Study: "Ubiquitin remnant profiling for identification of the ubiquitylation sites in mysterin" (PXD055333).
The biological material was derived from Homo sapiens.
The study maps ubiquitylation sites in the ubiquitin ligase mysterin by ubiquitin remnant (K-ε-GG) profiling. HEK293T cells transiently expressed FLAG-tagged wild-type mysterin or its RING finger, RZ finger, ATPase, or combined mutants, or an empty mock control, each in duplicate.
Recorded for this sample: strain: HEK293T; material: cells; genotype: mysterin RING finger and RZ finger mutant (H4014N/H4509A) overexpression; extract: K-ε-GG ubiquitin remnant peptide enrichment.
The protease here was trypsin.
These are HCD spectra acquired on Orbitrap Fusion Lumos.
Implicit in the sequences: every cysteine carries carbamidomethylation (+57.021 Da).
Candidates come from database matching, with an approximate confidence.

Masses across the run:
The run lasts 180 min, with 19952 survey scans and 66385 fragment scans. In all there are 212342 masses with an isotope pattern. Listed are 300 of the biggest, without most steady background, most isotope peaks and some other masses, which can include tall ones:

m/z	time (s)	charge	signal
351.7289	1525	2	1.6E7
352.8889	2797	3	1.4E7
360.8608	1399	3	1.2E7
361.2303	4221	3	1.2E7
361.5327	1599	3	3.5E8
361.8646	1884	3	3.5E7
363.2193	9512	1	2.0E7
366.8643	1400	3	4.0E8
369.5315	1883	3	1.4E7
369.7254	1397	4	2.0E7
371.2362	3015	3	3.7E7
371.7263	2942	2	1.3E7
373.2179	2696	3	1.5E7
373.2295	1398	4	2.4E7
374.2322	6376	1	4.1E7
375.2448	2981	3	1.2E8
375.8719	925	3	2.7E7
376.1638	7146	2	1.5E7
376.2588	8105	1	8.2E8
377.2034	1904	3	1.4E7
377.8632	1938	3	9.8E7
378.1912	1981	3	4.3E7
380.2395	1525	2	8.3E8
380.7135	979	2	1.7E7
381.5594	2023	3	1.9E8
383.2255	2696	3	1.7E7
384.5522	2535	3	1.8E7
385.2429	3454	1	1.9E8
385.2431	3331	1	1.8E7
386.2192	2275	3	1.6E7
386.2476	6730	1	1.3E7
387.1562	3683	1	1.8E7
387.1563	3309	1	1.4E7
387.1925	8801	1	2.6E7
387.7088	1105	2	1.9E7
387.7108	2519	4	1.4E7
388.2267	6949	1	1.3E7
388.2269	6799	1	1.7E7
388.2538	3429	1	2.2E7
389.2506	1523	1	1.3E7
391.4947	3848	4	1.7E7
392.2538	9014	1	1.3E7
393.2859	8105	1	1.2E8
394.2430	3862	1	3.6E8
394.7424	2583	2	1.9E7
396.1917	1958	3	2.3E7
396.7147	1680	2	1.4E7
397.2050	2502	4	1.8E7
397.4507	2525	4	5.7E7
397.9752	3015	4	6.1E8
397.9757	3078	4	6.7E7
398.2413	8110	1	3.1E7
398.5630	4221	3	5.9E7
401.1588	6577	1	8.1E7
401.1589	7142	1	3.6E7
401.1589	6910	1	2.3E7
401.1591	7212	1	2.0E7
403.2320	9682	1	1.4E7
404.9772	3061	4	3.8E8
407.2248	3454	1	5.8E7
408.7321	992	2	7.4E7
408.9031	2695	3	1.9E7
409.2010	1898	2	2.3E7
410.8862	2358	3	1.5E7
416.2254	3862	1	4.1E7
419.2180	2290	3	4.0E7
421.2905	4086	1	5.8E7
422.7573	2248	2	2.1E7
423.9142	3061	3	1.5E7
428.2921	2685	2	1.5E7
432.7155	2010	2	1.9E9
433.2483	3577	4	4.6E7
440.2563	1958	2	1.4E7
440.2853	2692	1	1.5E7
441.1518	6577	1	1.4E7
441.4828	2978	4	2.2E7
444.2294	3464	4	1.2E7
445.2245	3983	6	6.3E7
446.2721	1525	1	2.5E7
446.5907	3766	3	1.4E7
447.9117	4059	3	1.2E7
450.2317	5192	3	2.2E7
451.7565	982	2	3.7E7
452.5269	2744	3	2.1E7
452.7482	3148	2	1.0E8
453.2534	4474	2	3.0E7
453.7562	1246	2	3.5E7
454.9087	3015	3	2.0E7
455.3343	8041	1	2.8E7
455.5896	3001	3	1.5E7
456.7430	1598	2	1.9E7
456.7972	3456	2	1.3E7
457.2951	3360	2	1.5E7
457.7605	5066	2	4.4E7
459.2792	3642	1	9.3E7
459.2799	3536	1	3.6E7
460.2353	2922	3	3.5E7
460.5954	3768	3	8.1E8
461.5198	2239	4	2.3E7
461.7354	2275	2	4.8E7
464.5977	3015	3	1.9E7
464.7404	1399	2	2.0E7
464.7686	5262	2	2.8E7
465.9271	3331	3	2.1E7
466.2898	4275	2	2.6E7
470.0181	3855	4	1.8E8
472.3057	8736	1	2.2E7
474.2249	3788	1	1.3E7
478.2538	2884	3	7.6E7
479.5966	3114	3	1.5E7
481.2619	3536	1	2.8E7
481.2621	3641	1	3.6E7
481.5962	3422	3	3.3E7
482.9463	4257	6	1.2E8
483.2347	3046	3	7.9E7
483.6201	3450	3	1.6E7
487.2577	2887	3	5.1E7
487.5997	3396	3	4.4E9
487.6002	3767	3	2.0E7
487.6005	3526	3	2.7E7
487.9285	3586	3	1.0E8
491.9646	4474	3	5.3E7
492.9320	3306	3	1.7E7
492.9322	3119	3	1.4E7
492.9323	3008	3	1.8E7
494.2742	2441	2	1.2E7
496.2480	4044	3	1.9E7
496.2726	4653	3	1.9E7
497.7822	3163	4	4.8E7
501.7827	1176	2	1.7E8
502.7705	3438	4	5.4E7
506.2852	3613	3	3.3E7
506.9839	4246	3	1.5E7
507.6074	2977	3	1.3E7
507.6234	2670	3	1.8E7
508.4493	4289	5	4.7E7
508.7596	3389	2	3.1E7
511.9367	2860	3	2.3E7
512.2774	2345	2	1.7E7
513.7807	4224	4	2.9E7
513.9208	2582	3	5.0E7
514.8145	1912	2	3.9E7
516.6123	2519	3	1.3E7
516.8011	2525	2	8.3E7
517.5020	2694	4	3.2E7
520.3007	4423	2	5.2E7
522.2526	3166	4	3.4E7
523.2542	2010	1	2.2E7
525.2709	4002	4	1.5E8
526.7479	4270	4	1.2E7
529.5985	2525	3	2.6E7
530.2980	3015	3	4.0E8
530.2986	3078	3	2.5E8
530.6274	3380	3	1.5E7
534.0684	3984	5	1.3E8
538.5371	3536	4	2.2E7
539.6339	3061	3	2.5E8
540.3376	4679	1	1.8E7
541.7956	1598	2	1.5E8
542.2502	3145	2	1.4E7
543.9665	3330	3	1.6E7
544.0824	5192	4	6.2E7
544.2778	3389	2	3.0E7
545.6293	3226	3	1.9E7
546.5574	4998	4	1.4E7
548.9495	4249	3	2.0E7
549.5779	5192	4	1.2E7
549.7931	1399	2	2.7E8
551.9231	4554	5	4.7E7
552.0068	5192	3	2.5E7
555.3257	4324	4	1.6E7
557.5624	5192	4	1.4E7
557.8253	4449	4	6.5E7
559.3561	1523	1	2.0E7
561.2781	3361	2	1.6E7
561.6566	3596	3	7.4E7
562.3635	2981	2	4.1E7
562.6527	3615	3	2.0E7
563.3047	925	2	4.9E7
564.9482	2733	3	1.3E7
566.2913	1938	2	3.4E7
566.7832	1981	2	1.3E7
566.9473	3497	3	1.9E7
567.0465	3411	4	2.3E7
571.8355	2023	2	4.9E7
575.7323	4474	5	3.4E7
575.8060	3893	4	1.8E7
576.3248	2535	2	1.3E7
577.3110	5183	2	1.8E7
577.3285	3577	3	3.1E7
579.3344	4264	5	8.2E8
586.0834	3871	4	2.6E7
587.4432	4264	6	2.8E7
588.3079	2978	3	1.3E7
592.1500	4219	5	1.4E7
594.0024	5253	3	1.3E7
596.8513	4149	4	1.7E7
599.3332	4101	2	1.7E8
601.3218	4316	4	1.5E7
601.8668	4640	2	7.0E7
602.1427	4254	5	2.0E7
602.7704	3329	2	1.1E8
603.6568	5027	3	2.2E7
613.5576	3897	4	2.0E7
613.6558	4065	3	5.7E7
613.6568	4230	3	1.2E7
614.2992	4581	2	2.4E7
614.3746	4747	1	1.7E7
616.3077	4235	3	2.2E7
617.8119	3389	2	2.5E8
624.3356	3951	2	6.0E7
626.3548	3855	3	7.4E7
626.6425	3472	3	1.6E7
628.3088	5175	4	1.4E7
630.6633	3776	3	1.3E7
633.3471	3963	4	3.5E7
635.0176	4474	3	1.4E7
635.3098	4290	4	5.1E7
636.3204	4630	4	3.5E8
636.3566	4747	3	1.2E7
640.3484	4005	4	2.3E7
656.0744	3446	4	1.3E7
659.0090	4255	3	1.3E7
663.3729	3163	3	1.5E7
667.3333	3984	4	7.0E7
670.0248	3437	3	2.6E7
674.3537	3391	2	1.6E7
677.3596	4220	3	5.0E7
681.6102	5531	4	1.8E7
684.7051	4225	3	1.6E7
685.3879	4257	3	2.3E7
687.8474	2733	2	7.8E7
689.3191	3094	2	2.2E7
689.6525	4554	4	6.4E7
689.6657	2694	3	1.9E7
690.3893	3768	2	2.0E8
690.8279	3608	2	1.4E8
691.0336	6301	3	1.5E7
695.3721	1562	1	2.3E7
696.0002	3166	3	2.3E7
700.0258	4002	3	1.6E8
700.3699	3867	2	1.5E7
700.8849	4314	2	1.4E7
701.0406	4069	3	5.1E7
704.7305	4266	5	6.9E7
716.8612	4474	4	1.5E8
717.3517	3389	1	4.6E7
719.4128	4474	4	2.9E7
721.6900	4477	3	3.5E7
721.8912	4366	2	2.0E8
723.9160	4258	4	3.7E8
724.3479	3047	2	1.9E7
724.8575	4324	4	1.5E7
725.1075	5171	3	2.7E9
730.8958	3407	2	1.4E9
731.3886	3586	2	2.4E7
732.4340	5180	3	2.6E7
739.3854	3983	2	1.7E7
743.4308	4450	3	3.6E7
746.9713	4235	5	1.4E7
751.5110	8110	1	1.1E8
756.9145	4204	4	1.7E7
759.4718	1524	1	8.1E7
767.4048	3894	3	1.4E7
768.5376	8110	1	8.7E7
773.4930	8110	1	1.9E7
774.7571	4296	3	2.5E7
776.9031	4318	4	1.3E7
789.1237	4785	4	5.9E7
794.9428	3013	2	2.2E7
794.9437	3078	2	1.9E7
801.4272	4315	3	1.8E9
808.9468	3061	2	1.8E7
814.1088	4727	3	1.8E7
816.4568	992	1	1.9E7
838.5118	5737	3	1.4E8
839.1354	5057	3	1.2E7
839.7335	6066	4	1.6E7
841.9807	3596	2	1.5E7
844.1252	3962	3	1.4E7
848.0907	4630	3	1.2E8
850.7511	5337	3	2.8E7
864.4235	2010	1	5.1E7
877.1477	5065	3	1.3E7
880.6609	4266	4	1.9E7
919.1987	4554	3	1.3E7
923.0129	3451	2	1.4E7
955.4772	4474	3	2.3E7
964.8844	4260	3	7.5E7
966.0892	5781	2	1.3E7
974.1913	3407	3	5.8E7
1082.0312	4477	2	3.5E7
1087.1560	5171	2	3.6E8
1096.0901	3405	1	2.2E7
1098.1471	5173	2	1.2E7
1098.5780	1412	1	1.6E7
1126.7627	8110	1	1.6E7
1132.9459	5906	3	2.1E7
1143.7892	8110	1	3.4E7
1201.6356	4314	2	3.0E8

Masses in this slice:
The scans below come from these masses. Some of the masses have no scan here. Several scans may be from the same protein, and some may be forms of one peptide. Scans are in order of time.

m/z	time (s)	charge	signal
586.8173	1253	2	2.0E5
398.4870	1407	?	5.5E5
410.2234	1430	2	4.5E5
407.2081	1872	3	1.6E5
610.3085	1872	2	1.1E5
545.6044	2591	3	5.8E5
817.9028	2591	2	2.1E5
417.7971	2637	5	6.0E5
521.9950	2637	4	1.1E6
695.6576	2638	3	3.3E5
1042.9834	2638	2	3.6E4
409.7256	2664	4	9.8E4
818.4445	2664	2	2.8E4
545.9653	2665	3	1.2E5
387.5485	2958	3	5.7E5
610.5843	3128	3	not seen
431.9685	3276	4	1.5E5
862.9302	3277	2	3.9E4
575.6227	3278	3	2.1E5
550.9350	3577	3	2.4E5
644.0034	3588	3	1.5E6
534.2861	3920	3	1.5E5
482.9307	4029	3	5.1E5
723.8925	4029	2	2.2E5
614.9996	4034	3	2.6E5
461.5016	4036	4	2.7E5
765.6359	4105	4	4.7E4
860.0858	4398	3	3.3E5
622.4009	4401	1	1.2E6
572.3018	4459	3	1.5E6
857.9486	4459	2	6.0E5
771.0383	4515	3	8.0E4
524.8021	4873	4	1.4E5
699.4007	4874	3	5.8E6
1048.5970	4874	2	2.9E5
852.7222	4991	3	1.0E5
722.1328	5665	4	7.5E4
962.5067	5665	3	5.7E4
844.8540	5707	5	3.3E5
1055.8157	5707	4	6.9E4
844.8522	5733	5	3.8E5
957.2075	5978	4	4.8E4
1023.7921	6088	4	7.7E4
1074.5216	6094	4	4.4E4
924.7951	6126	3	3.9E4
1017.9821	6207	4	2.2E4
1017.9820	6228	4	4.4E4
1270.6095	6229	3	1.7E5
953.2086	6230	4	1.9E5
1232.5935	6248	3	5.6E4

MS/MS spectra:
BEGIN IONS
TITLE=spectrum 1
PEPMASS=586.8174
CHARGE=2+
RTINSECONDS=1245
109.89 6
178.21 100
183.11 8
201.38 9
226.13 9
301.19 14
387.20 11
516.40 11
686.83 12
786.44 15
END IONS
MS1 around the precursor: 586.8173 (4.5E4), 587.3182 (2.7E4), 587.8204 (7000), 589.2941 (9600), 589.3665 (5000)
Call: SGK(+114.04)KLEDGPK (confidence 0.60); else none of these (confidence 0.40)
Peak labels: 301.19 [y3], 786.44 [y7], 387.20 [b3]

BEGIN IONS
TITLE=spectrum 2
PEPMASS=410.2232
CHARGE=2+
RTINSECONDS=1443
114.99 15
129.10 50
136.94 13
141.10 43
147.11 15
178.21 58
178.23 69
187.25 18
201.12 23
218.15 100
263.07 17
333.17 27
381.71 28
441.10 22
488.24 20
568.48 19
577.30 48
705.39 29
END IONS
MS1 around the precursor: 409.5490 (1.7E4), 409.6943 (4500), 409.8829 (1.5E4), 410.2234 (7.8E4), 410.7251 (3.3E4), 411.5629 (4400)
Call: KNMDLAK (confidence 0.90)
Peak labels: 147.11 [y1], 218.15 [y2], 577.30 [y5], 129.10 [y1-H2O], 201.12 [y2-NH3]

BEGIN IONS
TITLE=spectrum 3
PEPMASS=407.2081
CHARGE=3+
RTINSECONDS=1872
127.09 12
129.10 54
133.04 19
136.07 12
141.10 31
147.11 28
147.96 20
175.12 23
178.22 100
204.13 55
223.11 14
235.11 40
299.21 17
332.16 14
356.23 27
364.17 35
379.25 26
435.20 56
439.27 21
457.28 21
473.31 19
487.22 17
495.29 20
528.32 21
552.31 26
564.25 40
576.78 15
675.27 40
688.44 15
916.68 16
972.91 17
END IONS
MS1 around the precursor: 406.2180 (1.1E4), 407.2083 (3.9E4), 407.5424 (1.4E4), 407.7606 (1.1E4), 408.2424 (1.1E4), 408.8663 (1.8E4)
Call: K(+114.04)LTAQEACGK (confidence 0.99)
Peak labels: 147.11 [y1], 204.13 [y2], 364.17 [y3], 435.20 [y4], 564.25 [y5], 356.23 [b2], 457.28 [b3], 528.32 [b4], 129.10 [y1-H2O], 675.27 [y6-NH3], 439.27 [b3-H2O], 133.04 [imm. C(cam)]

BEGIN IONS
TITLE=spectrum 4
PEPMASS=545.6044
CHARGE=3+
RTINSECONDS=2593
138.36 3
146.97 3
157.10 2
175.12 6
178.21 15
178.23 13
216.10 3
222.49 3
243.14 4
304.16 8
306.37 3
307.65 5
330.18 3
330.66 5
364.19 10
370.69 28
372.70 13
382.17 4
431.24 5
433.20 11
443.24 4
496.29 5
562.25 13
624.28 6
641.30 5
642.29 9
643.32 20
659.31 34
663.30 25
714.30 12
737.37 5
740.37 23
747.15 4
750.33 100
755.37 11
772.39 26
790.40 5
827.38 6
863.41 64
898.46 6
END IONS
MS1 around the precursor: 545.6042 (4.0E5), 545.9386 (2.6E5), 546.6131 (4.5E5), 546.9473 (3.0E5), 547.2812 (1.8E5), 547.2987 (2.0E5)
Call: SK(+114.04)SQNILSTEEER (confidence 0.99)
Peak labels: 175.12 [y1], 304.16 [y2], 433.20 [y3], 562.25 [y4], 663.30 [y5], 750.33 [y6], 863.41 [y7], 330.18 [b2], 659.31 [b5], 772.39 [b6], 641.30 [b5-H2O], 642.29 [b5-NH3], 755.37 [b6-NH3], 216.10 [int(SQ)]

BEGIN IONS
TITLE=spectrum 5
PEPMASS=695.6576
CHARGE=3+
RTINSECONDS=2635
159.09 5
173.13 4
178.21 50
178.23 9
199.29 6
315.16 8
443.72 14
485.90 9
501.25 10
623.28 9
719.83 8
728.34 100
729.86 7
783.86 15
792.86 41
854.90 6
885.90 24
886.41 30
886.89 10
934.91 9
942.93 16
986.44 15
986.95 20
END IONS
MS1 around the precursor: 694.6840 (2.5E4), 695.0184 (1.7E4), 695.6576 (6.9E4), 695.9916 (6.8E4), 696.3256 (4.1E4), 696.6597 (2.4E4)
Call: LSNWEPK(+114.04)DDAMSEHRR (confidence 0.90)
Peak labels: 443.72 [y7^2], 728.34 [y11^2], 792.86 [y12^2], 885.90 [y13^2], 942.93 [y14^2], 986.44 [y15^2], 315.16 [b3], 501.25 [b4], 719.83 [y11-NH3^2], 783.86 [y12-H2O^2], 173.13 [a2], 159.09 [imm. W], 886.41 [y13^2 M+1], 986.95 [y15^2 M+1]

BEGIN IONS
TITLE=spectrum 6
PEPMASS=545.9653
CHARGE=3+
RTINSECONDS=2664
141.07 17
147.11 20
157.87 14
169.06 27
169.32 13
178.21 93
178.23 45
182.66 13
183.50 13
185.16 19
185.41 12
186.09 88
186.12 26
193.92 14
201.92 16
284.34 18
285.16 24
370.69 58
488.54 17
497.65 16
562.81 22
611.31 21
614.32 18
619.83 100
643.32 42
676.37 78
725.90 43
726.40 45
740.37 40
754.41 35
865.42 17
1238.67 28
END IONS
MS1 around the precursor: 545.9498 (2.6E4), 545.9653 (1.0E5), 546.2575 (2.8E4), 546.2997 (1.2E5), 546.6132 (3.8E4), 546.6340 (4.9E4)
Call: ANVINK(+114.04)QEHDIIK (confidence 0.95); else ANVINKQEHDIIK(+114.04) (confidence 0.05)
Peak labels under the best match: 147.11 [y1], 562.81 [y8^2], 1238.67 [y9], 619.83 [y9^2], 676.37 [y10^2], 725.90 [y11^2], 186.09 [b2], 285.16 [b3], 754.41 [b6], 611.31 [y9-NH3^2], 169.06 [b2-NH3], 726.40 [y11^2 M+1]

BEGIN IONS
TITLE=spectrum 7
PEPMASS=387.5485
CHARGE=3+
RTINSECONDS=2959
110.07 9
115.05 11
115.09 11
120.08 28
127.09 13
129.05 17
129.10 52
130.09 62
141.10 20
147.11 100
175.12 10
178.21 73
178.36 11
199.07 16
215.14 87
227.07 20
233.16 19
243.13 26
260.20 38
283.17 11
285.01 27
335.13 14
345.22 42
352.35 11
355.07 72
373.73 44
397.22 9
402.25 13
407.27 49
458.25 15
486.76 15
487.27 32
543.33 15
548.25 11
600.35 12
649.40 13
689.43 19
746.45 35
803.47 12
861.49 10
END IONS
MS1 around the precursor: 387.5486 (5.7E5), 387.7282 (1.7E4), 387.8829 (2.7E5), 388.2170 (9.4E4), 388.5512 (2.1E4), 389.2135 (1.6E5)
Call: LEDGPK(+114.04)FLK (confidence 0.99)
Peak labels: 147.11 [y1], 260.20 [y2], 407.27 [y3], 649.40 [y4], 746.45 [y5], 373.73 [y5^2], 803.47 [y6], 402.25 [y6^2], 243.13 [b2], 129.10 [y1-H2O], 130.09 [y1-NH3], 215.14 [a2], 487.27 [int(PK(+114.04)F)], 600.35 [int(PK(+114.04)FL)], 120.08 [imm. F]

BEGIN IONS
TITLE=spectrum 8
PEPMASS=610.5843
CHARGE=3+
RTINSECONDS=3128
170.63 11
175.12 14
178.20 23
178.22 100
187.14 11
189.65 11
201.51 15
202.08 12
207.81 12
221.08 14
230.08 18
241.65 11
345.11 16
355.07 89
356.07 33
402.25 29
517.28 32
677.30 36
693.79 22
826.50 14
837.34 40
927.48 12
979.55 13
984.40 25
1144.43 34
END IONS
Call: NDDVK(+114.04)CFCCDGGLR (confidence 0.99)
Peak labels: 175.12 [y1], 402.25 [y4], 517.28 [y5], 677.30 [y6], 837.34 [y7], 984.40 [y8], 1144.43 [y9], 693.79 [y10^2], 230.08 [b2], 345.11 [b3], 202.08 [a2]

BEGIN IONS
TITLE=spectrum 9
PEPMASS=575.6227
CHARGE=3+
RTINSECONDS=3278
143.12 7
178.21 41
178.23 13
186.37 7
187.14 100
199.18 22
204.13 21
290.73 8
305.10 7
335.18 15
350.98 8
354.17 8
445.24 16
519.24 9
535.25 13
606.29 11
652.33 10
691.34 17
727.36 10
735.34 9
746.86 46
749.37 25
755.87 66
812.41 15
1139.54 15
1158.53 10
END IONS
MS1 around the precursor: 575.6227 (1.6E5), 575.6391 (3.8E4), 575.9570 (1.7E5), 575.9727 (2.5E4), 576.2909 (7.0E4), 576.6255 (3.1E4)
Call: TIEK(+114.04)FEKEAAEMGK (confidence 0.95)
Peak labels: 204.13 [y2], 335.18 [y3], 535.25 [y5], 606.29 [y6], 735.34 [y7], 1139.54 [y10], 691.34 [y11^2], 755.87 [y12^2], 812.41 [y13^2], 746.86 [y12-H2O^2], 187.14 [a2]

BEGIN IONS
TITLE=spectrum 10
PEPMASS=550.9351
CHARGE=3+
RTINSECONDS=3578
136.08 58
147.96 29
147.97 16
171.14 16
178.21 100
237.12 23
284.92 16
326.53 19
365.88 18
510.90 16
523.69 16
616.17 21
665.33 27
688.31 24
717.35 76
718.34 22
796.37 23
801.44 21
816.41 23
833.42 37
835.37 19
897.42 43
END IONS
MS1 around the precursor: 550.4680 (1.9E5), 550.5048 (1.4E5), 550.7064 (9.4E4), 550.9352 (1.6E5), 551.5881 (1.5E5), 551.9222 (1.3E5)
Call: MK(+114.04)GQEFVDEIQGR (confidence 0.90)
Peak labels: 717.35 [y6], 816.41 [y7], 688.31 [b5], 835.37 [b6]

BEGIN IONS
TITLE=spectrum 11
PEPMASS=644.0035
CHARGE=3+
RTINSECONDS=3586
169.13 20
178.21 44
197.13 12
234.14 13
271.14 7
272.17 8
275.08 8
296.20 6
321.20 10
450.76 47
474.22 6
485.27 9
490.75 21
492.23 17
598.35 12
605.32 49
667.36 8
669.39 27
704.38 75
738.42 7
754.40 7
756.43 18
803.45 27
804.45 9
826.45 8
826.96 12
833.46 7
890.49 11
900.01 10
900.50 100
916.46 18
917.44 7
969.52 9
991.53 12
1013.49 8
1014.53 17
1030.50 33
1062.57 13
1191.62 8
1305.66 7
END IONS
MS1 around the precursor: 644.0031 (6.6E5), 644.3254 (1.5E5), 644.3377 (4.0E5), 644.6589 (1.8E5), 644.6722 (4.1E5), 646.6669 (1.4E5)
Call: IK(+114.04)ELASCNPVVLEESK (confidence 0.99)
Peak labels: 234.14 [y2], 492.23 [y4], 605.32 [y5], 704.38 [y6], 803.45 [y7], 900.50 [y8], 450.76 [y8^2], 485.27 [b3], 598.35 [b4], 669.39 [b5], 756.43 [b6], 916.46 [b7], 1030.50 [b8], 474.22 [y4-H2O], 738.42 [b6-H2O], 169.13 [int(PV-CO)], 197.13 [int(PV)], 275.08 [int(CN)], 296.20 [int(PVV)], 667.36 [int(PVVLEE)]

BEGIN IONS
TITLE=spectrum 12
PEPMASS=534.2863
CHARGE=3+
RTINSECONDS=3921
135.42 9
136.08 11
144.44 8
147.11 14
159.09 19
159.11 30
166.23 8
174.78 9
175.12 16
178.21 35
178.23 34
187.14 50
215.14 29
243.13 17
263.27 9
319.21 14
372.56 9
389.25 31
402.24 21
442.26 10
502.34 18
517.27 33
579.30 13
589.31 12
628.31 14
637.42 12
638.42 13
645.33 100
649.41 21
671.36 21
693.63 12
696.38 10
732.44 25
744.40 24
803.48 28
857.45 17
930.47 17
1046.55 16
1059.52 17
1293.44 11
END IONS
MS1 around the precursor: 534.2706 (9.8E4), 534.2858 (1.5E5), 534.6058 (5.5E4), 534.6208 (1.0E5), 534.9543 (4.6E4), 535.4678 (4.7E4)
Call: SVK(+114.04)LEWVQDNIR (confidence 0.99)
Peak labels: 175.12 [y1], 402.24 [y3], 517.27 [y4], 645.33 [y5], 744.40 [y6], 930.47 [y7], 1059.52 [y8], 857.45 [b6], 628.31 [y5-NH3], 159.11 [a2], 159.09 [imm. W]

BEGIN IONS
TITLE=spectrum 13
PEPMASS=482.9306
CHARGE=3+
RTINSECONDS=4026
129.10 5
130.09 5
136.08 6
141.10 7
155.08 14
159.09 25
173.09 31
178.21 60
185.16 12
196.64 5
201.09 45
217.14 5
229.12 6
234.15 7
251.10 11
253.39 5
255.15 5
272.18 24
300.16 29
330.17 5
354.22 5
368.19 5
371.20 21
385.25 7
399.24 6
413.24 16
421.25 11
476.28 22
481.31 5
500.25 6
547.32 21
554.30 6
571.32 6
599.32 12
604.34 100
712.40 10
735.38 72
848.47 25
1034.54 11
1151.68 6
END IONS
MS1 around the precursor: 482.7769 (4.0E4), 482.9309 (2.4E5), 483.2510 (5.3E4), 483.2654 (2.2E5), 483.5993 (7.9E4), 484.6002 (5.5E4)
Call: AEVLWLMGAK(+114.04)SK (confidence 0.99)
Peak labels: 234.15 [y2], 476.28 [y3], 547.32 [y4], 604.34 [y5], 735.38 [y6], 368.19 [y6^2], 848.47 [y7], 1034.54 [y8], 201.09 [b2], 300.16 [b3], 413.24 [b4], 599.32 [b5], 712.40 [b6], 129.10 [y1-H2O], 130.09 [y1-NH3], 173.09 [a2], 385.25 [a4], 571.32 [a5], 229.12 [int(EV)], 371.20 [int(GAK(+114.04))], 399.24 [int(VLW)], 159.09 [imm. W]

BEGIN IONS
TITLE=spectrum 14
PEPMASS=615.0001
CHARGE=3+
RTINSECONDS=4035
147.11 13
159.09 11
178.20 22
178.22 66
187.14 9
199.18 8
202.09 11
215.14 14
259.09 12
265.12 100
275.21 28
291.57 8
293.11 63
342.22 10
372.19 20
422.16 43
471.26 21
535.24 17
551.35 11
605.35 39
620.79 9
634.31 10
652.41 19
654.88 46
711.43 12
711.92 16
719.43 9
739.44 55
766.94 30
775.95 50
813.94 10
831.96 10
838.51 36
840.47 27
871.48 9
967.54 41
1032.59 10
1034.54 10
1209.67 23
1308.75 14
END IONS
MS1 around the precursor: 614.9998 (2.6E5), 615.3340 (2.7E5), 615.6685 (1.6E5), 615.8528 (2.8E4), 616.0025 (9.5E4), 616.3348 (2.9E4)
Call: YEEIVK(+114.04)EVSTYIKK (confidence 0.99)
Peak labels: 147.11 [y1], 275.21 [y2], 551.35 [y4], 652.41 [y5], 739.44 [y6], 838.51 [y7], 967.54 [y8], 1209.67 [y9], 605.35 [y9^2], 1308.75 [y10], 654.88 [y10^2], 711.43 [y11^2], 775.95 [y12^2], 840.47 [y13^2], 293.11 [b2], 422.16 [b3], 535.24 [b4], 634.31 [b5], 766.94 [y12-H2O^2], 831.96 [y13-NH3^2], 265.12 [a2], 259.09 [int(EE)], 372.19 [int(K(+114.04)E)], 471.26 [int(VK(+114.04)E)]

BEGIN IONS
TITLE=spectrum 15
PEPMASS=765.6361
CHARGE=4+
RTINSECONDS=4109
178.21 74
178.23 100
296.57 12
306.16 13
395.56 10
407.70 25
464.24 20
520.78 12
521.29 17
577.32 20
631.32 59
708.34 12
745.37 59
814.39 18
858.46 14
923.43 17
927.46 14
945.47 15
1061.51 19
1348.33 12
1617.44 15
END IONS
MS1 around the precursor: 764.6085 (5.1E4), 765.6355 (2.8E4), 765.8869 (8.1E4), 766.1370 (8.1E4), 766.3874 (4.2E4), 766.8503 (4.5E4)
Call: KQDGFTHILLSTK(+114.04)SSENNSLNPEVMR (confidence 0.90)
Peak labels: 306.16 [y2], 631.32 [y5], 745.37 [y6], 858.46 [y7], 945.47 [y8], 814.39 [b7], 407.70 [b7^2], 927.46 [b8], 464.24 [b8^2], 520.78 [b9^2], 577.32 [b10^2]

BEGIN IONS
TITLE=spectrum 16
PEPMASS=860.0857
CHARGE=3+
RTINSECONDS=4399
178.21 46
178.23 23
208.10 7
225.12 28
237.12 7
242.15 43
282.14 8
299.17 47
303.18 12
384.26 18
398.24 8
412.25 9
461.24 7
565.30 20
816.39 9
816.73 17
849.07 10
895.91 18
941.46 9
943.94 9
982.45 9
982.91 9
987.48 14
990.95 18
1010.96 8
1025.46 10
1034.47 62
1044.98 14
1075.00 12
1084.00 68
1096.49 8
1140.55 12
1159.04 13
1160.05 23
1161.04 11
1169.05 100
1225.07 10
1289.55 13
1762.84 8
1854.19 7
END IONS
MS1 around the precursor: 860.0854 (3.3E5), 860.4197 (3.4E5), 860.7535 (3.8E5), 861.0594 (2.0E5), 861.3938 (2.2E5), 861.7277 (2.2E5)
Call: unknown

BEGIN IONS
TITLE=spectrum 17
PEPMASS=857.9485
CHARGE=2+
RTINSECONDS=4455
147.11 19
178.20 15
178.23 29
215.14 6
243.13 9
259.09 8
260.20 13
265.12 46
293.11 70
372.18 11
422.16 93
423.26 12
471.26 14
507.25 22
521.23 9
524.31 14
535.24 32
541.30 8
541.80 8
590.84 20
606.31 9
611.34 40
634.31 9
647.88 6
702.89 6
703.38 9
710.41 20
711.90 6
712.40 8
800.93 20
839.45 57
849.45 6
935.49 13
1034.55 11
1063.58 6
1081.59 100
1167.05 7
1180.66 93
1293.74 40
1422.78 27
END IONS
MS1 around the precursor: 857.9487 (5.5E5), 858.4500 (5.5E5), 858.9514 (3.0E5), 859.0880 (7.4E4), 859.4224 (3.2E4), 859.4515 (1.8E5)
Against scan 14, the neutral mass is about 128.10 Da lighter. The peaks in common include that scan's b2, b3, b4, b5 and y1. Shifted by that mass: scan 14's y4 to 423.26 (y3 here), y5 to 524.31 (y4 here), y6 to 611.34 (y5 here), y7 to 710.41 (y6 here), y8 to 839.45 (y7 here).
Call: YEEIVK(+114.04)EVSTYIK (confidence 0.99)
Peak labels: 147.11 [y1], 260.20 [y2], 423.26 [y3], 524.31 [y4], 611.34 [y5], 710.41 [y6], 839.45 [y7], 1081.59 [y8], 541.30 [y8^2], 1180.66 [y9], 590.84 [y9^2], 1293.74 [y10], 1422.78 [y11], 711.90 [y11^2], 293.11 [b2], 422.16 [b3], 535.24 [b4], 634.31 [b5], 1063.58 [y8-H2O], 702.89 [y11-H2O^2], 703.38 [y11-NH3^2], 265.12 [a2], 507.25 [a4], 606.31 [a5], 215.14 [int(EI-CO)], 243.13 [int(EI)], 259.09 [int(EE)], 372.18 [int(EEI)], 471.26 [int(VK(+114.04)E)], 541.80 [y8^2 M+1], 712.40 [y11^2 M+1]

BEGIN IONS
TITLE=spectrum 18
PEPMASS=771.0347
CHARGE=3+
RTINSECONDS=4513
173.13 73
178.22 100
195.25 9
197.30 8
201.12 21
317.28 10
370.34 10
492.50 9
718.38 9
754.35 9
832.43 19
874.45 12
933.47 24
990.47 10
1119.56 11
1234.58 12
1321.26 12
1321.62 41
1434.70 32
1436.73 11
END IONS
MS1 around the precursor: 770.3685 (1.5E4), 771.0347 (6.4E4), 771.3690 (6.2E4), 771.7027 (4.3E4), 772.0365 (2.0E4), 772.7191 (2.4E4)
Call: SIMEDSTILSDWTNSNK(+114.04)QK (confidence 0.90)
Peak labels: 832.43 [y6], 933.47 [y7], 1119.56 [y8], 1234.58 [y9], 1321.62 [y10], 1434.70 [y11], 201.12 [b2], 990.47 [b9], 173.13 [a2]

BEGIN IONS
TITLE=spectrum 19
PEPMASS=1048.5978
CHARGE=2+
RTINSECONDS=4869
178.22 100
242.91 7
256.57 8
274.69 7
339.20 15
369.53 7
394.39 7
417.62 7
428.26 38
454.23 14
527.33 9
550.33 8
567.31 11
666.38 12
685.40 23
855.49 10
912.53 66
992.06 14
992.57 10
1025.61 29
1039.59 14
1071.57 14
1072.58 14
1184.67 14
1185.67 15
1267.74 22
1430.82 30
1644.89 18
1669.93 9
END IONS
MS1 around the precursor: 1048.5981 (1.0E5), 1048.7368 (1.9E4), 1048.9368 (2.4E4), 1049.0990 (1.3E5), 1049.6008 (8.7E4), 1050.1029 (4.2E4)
Call: LPLQDVYK(+114.04)IGGIGTVPVGR (confidence 0.98)
Peak labels: 428.26 [y4], 527.33 [y5], 685.40 [y7], 855.49 [y9], 912.53 [y10], 1025.61 [y11], 1267.74 [y12], 1430.82 [y13], 1644.89 [y15], 992.06 [y18^2], 567.31 [b5], 666.38 [b6], 1071.57 [b8], 1184.67 [b9], 1039.59 [precursor-H2O^2], 339.20 [int(PLQ)], 454.23 [int(PLQD)], 1072.58 [b8 M+1], 1185.67 [b9 M+1]

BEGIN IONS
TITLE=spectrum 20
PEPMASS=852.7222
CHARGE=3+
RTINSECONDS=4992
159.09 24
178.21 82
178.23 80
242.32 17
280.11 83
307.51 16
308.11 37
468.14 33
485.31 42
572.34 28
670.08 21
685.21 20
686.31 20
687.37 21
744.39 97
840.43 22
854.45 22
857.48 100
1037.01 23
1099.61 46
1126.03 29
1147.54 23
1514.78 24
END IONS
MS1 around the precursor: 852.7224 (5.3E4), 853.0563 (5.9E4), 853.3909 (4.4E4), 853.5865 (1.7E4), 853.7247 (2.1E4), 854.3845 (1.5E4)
Call: CFCCGLMLDNWK(+114.04)LGDSPIQK (confidence 0.90)
Peak labels: 485.31 [y4], 572.34 [y5], 687.37 [y6], 744.39 [y7], 857.48 [y8], 1099.61 [y9], 1514.78 [y12], 308.11 [b2], 468.14 [b3], 280.11 [a2], 159.09 [imm. W]

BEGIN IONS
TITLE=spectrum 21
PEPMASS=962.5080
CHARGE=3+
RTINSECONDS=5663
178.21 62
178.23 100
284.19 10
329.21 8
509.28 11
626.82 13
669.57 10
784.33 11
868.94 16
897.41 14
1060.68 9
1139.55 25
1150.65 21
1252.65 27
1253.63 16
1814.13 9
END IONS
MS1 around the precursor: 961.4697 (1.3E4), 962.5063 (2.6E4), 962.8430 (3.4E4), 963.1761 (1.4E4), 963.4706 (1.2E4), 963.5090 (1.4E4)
Call: DIKPQNLLLDPDTAVLK(+114.04)LCDFGSAK (confidence 0.90)
Peak labels: 509.28 [y5], 784.33 [y7], 897.41 [y8], 1139.55 [y9], 1252.65 [y10], 626.82 [y10^2], 1150.65 [b10]

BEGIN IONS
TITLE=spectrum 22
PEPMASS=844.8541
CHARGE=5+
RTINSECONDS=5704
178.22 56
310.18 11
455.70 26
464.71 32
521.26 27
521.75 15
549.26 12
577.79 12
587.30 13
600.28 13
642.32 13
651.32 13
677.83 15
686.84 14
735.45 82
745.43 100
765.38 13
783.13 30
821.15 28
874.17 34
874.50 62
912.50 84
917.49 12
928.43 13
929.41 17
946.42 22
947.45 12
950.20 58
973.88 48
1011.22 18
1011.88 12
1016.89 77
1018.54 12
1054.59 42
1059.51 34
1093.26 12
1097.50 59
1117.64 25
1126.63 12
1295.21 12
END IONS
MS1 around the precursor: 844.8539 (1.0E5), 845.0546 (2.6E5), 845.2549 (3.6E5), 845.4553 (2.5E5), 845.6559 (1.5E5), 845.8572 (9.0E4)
Call: K(+114.04)DGNASGTTLLEALDCILPPTRPTDKPLRLPLQDVYK (confidence 0.90)
Peak labels: 310.18 [y2], 735.45 [y12^2], 1117.64 [y19^2], 745.43 [y19^3], 783.13 [y20^3], 874.17 [y22^3], 912.50 [y23^3], 950.20 [y24^3], 973.88 [y25^3], 1016.89 [y26^3], 1054.59 [y27^3], 600.28 [b5], 946.42 [b9], 1059.51 [b10], 651.32 [b12^2], 686.84 [b13^2], 464.71 [b9-H2O^2], 521.26 [b10-H2O^2], 521.75 [b10-NH3^2], 577.79 [b11-H2O^2], 642.32 [b12-H2O^2], 677.83 [b13-H2O^2], 874.50 [y22^3 M+1]

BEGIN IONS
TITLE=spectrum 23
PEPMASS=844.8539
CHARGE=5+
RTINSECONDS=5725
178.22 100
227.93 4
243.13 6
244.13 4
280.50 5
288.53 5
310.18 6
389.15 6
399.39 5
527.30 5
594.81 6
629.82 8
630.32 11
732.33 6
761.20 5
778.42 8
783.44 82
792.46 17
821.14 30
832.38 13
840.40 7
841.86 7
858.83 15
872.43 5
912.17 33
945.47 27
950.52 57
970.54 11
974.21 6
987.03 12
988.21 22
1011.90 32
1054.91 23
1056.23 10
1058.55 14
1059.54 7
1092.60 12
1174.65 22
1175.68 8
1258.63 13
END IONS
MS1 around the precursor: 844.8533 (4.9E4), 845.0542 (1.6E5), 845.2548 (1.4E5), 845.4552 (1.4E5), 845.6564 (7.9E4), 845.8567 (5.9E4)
Call: KDGNASGTTLLEALDCILPPTRPTDK(+114.04)PLRLPLQDVYK (confidence 0.75); else KDGNASGTTLLEALDCILPPTRPTDKPLRLPLQDVYK(+114.04) (confidence 0.15)
Peak labels under the best match: 310.18 [y2], 792.46 [y12^2], 1174.65 [y19^2], 783.44 [y19^3], 821.14 [y20^3], 858.83 [y21^3], 912.17 [y22^3], 950.52 [y23^3], 988.21 [y24^3], 1011.90 [y25^3], 1054.91 [y26^3], 1092.60 [y27^3], 244.13 [b2], 832.38 [b9], 945.47 [b10], 1058.55 [b11], 1258.63 [b13], 629.82 [b13^2], 243.13 [int(LE)], 389.15 [int(LDC)], 630.32 [b13^2 M+1]

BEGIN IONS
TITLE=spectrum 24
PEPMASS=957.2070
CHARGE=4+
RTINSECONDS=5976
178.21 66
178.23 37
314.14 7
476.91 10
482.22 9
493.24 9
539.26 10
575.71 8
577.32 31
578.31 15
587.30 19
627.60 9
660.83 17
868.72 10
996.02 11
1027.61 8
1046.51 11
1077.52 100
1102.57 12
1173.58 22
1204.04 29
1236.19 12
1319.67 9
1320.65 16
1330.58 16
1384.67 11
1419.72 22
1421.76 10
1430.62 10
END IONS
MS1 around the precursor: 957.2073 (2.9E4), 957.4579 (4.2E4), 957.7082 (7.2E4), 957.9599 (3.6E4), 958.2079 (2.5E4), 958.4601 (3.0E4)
Call: K(+114.04)IGYNPDTVAFVPISGWNGDNM(+15.99)LEPSANMPWFK (confidence 0.60); else none of these (confidence 0.40)
Peak labels: 577.32 [y4], 1077.52 [y9], 539.26 [y9^2], 1319.67 [y11], 1204.04 [y21^2], 1102.57 [b9], 1173.58 [b10], 587.30 [b10^2], 1320.65 [b11], 660.83 [b11^2], 1419.72 [b12], 482.22 [y8-NH3^2], 493.24 [b8-H2O^2]

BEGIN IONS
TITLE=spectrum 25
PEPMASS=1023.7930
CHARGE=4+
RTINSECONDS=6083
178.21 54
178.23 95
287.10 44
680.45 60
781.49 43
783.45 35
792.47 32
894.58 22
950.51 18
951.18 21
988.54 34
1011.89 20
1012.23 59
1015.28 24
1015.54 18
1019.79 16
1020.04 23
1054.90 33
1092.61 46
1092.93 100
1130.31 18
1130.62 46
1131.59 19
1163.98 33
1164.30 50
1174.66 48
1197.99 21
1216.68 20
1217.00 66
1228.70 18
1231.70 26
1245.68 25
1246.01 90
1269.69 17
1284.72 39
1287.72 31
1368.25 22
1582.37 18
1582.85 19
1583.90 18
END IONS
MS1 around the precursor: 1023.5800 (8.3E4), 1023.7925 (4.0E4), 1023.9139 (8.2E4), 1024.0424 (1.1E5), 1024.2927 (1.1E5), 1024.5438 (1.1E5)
Call: DGNASGTTLLEALDCILPPTRPTDKPLRLPLQDVYK(+114.04) (confidence 0.65); else DGNASGTTLLEALDCILPPTRPTDK(+114.04)PLRLPLQDVYK (confidence 0.25)
Peak labels under the best match: 1245.68 [y9], 1583.90 [y12], 792.47 [y12^2], 1174.66 [y19^2], 783.45 [y19^3], 1287.72 [y21^2], 950.51 [y23^3], 1011.89 [y25^3], 1054.90 [y26^3], 1092.61 [y27^3], 1130.31 [y28^3], 1163.98 [y29^3], 1216.68 [y31^3], 287.10 [b3], 1012.23 [y25^3 M+1], 1092.93 [y27^3 M+1]

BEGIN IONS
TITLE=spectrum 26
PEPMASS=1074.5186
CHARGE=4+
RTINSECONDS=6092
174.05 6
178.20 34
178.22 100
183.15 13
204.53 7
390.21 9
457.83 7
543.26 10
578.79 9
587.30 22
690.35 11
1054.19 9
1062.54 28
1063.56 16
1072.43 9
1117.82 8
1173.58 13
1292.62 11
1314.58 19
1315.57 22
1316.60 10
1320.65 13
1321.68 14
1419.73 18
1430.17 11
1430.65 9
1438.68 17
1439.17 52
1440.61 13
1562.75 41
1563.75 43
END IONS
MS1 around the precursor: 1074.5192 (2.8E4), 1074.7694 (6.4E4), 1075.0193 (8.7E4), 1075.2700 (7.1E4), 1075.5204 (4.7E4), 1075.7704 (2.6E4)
Call: K(+114.04)IGYNPDTVAFVPISGWNGDNMLEPSANMPWFK(+114.04)GWK (confidence 0.30); else none of these (confidence 0.70)
Peak labels: 390.21 [y3], 1062.54 [y7], 1562.75 [y12], 1438.68 [y24^2], 690.35 [b5], 1173.58 [b10], 587.30 [b10^2], 1320.65 [b11], 1419.73 [b12], 1430.17 [y24-NH3^2], 543.26 [b9-NH3^2], 578.79 [b10-NH3^2], 1439.17 [y24^2 M+1], 1563.75 [y12 M+1]

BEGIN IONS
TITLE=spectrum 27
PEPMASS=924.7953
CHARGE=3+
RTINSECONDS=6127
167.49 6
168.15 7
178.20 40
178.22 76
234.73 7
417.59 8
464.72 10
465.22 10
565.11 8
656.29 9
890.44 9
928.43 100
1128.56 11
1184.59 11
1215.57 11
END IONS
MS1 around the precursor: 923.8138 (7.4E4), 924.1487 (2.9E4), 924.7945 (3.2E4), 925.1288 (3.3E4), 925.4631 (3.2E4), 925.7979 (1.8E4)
Call: YKIPVEADFLFAYSTVPGYYSWR (confidence 0.60); else none of these (confidence 0.40)
Peak labels: 928.43 [y7], 464.72 [y7^2], 1128.56 [y9], 1215.57 [y10], 1184.59 [y20^2]

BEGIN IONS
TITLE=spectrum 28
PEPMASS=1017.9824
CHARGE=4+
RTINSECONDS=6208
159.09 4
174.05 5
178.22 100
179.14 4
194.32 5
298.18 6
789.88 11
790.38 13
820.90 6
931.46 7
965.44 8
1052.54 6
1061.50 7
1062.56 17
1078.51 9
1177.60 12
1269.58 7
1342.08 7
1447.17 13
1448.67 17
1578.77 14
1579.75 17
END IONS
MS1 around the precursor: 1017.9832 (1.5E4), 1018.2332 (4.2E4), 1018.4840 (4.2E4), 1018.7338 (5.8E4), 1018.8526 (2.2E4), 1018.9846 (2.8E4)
Call: IGYNPDTVAFVPISGWNGDNMLEPSANM(+15.99)PWFK(+114.04)GWK (confidence 0.55); else none of these (confidence 0.45)
Peak labels: 1062.56 [y7], 1578.77 [y12], 789.88 [y12^2], 1269.58 [y20^2], 931.46 [b9], 1177.60 [b11], 1061.50 [b10-NH3], 298.18 [int(PIS)], 159.09 [imm. W], 790.38 [y12^2 M+1]

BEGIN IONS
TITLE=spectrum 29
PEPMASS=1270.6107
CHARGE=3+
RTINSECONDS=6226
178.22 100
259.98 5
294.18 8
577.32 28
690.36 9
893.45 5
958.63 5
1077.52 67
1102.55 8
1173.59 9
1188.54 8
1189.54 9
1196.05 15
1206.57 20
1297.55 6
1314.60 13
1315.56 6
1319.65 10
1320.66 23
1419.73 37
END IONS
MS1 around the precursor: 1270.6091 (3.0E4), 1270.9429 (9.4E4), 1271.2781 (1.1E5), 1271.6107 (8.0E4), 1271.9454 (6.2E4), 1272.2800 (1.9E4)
Call: K(+114.04)IGYNPDTVAFVPISGWNGDNMLEPSANMPWFK (confidence 0.90)
Peak labels: 294.18 [y2], 577.32 [y4], 1077.52 [y9], 1206.57 [y10], 1319.65 [y11], 1196.05 [y21^2], 690.36 [b5], 1102.55 [b9], 1173.59 [b10], 1320.66 [b11], 1419.73 [b12], 1188.54 [y10-H2O], 1189.54 [y10-NH3]

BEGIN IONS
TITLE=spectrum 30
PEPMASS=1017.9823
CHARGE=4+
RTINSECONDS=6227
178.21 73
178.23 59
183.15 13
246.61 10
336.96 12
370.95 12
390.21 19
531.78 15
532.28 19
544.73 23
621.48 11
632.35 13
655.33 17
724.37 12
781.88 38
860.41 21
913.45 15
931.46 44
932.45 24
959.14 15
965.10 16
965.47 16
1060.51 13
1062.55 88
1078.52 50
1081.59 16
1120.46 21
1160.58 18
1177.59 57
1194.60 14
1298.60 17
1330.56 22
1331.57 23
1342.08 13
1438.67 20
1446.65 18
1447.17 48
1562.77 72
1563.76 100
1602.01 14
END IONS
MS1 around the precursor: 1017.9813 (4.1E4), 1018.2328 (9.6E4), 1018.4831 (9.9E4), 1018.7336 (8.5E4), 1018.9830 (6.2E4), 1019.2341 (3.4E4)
Call: IGYNPDTVAFVPISGWNGDNM(+15.99)LEPSANMPWFK(+114.04)GWK (confidence 0.60); else none of these (confidence 0.40)
Peak labels: 390.21 [y3], 632.35 [y4], 1062.55 [y7], 531.78 [y7^2], 1562.77 [y12], 781.88 [y12^2], 1446.65 [y24^2], 860.41 [b8], 931.46 [b9], 1078.52 [b10], 1177.59 [b11], 913.45 [b9-H2O], 1060.51 [b10-H2O], 532.28 [y7^2 M+1], 1447.17 [y24^2 M+1], 1563.76 [y12 M+1]

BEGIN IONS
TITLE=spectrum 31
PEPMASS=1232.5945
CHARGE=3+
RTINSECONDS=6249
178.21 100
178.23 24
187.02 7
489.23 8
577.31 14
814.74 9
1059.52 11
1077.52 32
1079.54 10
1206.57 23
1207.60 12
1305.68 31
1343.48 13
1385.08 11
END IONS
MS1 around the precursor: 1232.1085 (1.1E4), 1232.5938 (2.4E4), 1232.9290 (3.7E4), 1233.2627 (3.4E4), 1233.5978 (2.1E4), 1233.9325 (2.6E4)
Relative to scan 29, this peptide measures about 114.05 Da lighter. Recurring here: scan 29's y4, y9 and y10. Shifted by that mass: scan 29's b12 to 1305.68.
Call: KIGYNPDTVAFVPISGWNGDNMLEPSANMPWFK (confidence 0.60); else none of these (confidence 0.40)
Peak labels: 577.31 [y4], 1077.52 [y9], 1206.57 [y10], 1305.68 [b12], 1059.52 [y9-H2O]

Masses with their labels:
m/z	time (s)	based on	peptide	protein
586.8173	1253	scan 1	SGK(+114.04)KLEDGPK (uncertain)	EEF1A1 (or a close relative), if the peptide is right
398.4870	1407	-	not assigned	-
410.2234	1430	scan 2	KNMDLAK	CDYL
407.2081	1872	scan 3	K(+114.04)LTAQEACGK	CDYL
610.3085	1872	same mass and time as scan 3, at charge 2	K(+114.04)LTAQEACGK	CDYL
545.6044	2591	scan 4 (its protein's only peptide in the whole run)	SK(+114.04)SQNILSTEEER	SLC18B1 (rests on one peptide)
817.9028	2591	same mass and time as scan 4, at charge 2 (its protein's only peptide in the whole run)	SK(+114.04)SQNILSTEEER	SLC18B1 (rests on one peptide)
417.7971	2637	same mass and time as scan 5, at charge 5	LSNWEPK(+114.04)DDAMSEHRR	BIRC2
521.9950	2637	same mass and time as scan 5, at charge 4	LSNWEPK(+114.04)DDAMSEHRR	BIRC2
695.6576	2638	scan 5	LSNWEPK(+114.04)DDAMSEHRR	BIRC2
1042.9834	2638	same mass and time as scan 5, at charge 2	LSNWEPK(+114.04)DDAMSEHRR	BIRC2
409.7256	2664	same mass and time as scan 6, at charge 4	ANVINK(+114.04)QEHDIIK (site uncertain)	BIRC2
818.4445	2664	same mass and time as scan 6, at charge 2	ANVINK(+114.04)QEHDIIK (site uncertain)	BIRC2
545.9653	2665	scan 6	ANVINK(+114.04)QEHDIIK (site uncertain)	BIRC2
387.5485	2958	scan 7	LEDGPK(+114.04)FLK	EEF1A1 (or a close relative)
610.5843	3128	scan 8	NDDVK(+114.04)CFCCDGGLR	BIRC2
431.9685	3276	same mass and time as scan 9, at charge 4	TIEK(+114.04)FEKEAAEMGK	EEF1A1 (or a close relative)
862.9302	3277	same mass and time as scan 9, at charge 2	TIEK(+114.04)FEKEAAEMGK	EEF1A1 (or a close relative)
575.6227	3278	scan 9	TIEK(+114.04)FEKEAAEMGK	EEF1A1 (or a close relative)
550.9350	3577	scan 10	MK(+114.04)GQEFVDEIQGR	BIRC2
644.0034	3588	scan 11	IK(+114.04)ELASCNPVVLEESK	CDYL
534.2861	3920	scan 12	SVK(+114.04)LEWVQDNIR	PRPF6
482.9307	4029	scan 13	AEVLWLMGAK(+114.04)SK	PRPF6
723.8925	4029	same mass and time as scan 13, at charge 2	AEVLWLMGAK(+114.04)SK	PRPF6
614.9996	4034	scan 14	YEEIVK(+114.04)EVSTYIKK	EEF1A1 (or a close relative)
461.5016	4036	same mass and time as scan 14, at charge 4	YEEIVK(+114.04)EVSTYIKK	EEF1A1 (or a close relative)
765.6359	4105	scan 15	KQDGFTHILLSTK(+114.04)SSENNSLNPEVMR	CDYL
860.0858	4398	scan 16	not assigned	-
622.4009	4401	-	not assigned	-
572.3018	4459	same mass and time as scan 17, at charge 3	YEEIVK(+114.04)EVSTYIK	EEF1A1 (or a close relative)
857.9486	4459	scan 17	YEEIVK(+114.04)EVSTYIK	EEF1A1 (or a close relative)
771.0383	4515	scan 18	SIMEDSTILSDWTNSNK(+114.04)QK	BIRC2
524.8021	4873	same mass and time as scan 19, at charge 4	LPLQDVYK(+114.04)IGGIGTVPVGR	EEF1A1 (or a close relative)
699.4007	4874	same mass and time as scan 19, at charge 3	LPLQDVYK(+114.04)IGGIGTVPVGR	EEF1A1 (or a close relative)
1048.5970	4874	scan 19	LPLQDVYK(+114.04)IGGIGTVPVGR	EEF1A1 (or a close relative)
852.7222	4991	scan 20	CFCCGLMLDNWK(+114.04)LGDSPIQK	BIRC2
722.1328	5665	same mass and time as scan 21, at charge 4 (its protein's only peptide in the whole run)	DIKPQNLLLDPDTAVLK(+114.04)LCDFGSAK	GSK3B (rests on one peptide)
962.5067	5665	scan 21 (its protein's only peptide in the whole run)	DIKPQNLLLDPDTAVLK(+114.04)LCDFGSAK	GSK3B (rests on one peptide)
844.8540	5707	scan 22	K(+114.04)DGNASGTTLLEALDCILPPTRPTDKPLRLPLQDVYK	EEF1A1 (or a close relative)
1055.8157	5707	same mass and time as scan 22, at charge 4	K(+114.04)DGNASGTTLLEALDCILPPTRPTDKPLRLPLQDVYK	EEF1A1 (or a close relative)
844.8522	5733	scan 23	KDGNASGTTLLEALDCILPPTRPTDK(+114.04)PLRLPLQDVYK (site uncertain)	EEF1A1 (or a close relative)
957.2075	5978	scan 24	K(+114.04)IGYNPDTVAFVPISGWNGDNM(+15.99)LEPSANMPWFK (uncertain)	EEF1A1 (or a close relative), if the peptide is right
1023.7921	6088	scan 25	DGNASGTTLLEALDCILPPTRPTDKPLRLPLQDVYK(+114.04) (site uncertain)	EEF1A1 (or a close relative)
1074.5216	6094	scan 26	K(+114.04)IGYNPDTVAFVPISGWNGDNMLEPSANMPWFK(+114.04)GWK (only a guess)	EEF1A1 (or a close relative), if the peptide is right
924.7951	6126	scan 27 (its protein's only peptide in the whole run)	YKIPVEADFLFAYSTVPGYYSWR (uncertain)	CASP7, if the peptide is right (rests on one peptide)
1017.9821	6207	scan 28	IGYNPDTVAFVPISGWNGDNMLEPSANM(+15.99)PWFK(+114.04)GWK (uncertain)	EEF1A1 (or a close relative), if the peptide is right
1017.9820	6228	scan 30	IGYNPDTVAFVPISGWNGDNM(+15.99)LEPSANMPWFK(+114.04)GWK (uncertain)	EEF1A1 (or a close relative), if the peptide is right
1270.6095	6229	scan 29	K(+114.04)IGYNPDTVAFVPISGWNGDNMLEPSANMPWFK	EEF1A1 (or a close relative)
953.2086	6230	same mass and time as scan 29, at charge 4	K(+114.04)IGYNPDTVAFVPISGWNGDNMLEPSANMPWFK	EEF1A1 (or a close relative)
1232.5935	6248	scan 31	KIGYNPDTVAFVPISGWNGDNMLEPSANMPWFK (uncertain)	EEF1A1 (or a close relative), if the peptide is right

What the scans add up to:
- Scans 2, 3, 11 and 15: 4 peptides of Chromodomain Y-like protein (CDYL, Q9Y232). These scans cover residues 185-191, 348-373, 508-517 and 537-552 of its 598 residues.
- Scans 5, 6, 8, 10, 18 and 20: 6 peptides of Baculoviral IAP repeat-containing protein 2 (BIRC2, Q13490). These scans cover residues 20-38, 83-102, 227-242, 301-314, 339-351 and 485-497 of its 618 residues.
- Scans 7, 9, 14, 17, 19, 22, 23, 25 and 29: 8 peptides of Elongation factor 1-alpha 1 (EEF1A1, P68104). These scans cover residues 38-51, 167-212, 219-266 and 387-395 of its 462 residues. Each could also come from a close relative. Scans 1, 24, 26, 28, 30 and 31 may belong here too.
- Scans 12 and 13: 2 peptides of Pre-mRNA-processing factor 6 (PRPF6, O94906). These scans cover residues 607-618 and 681-692 of its 941 residues.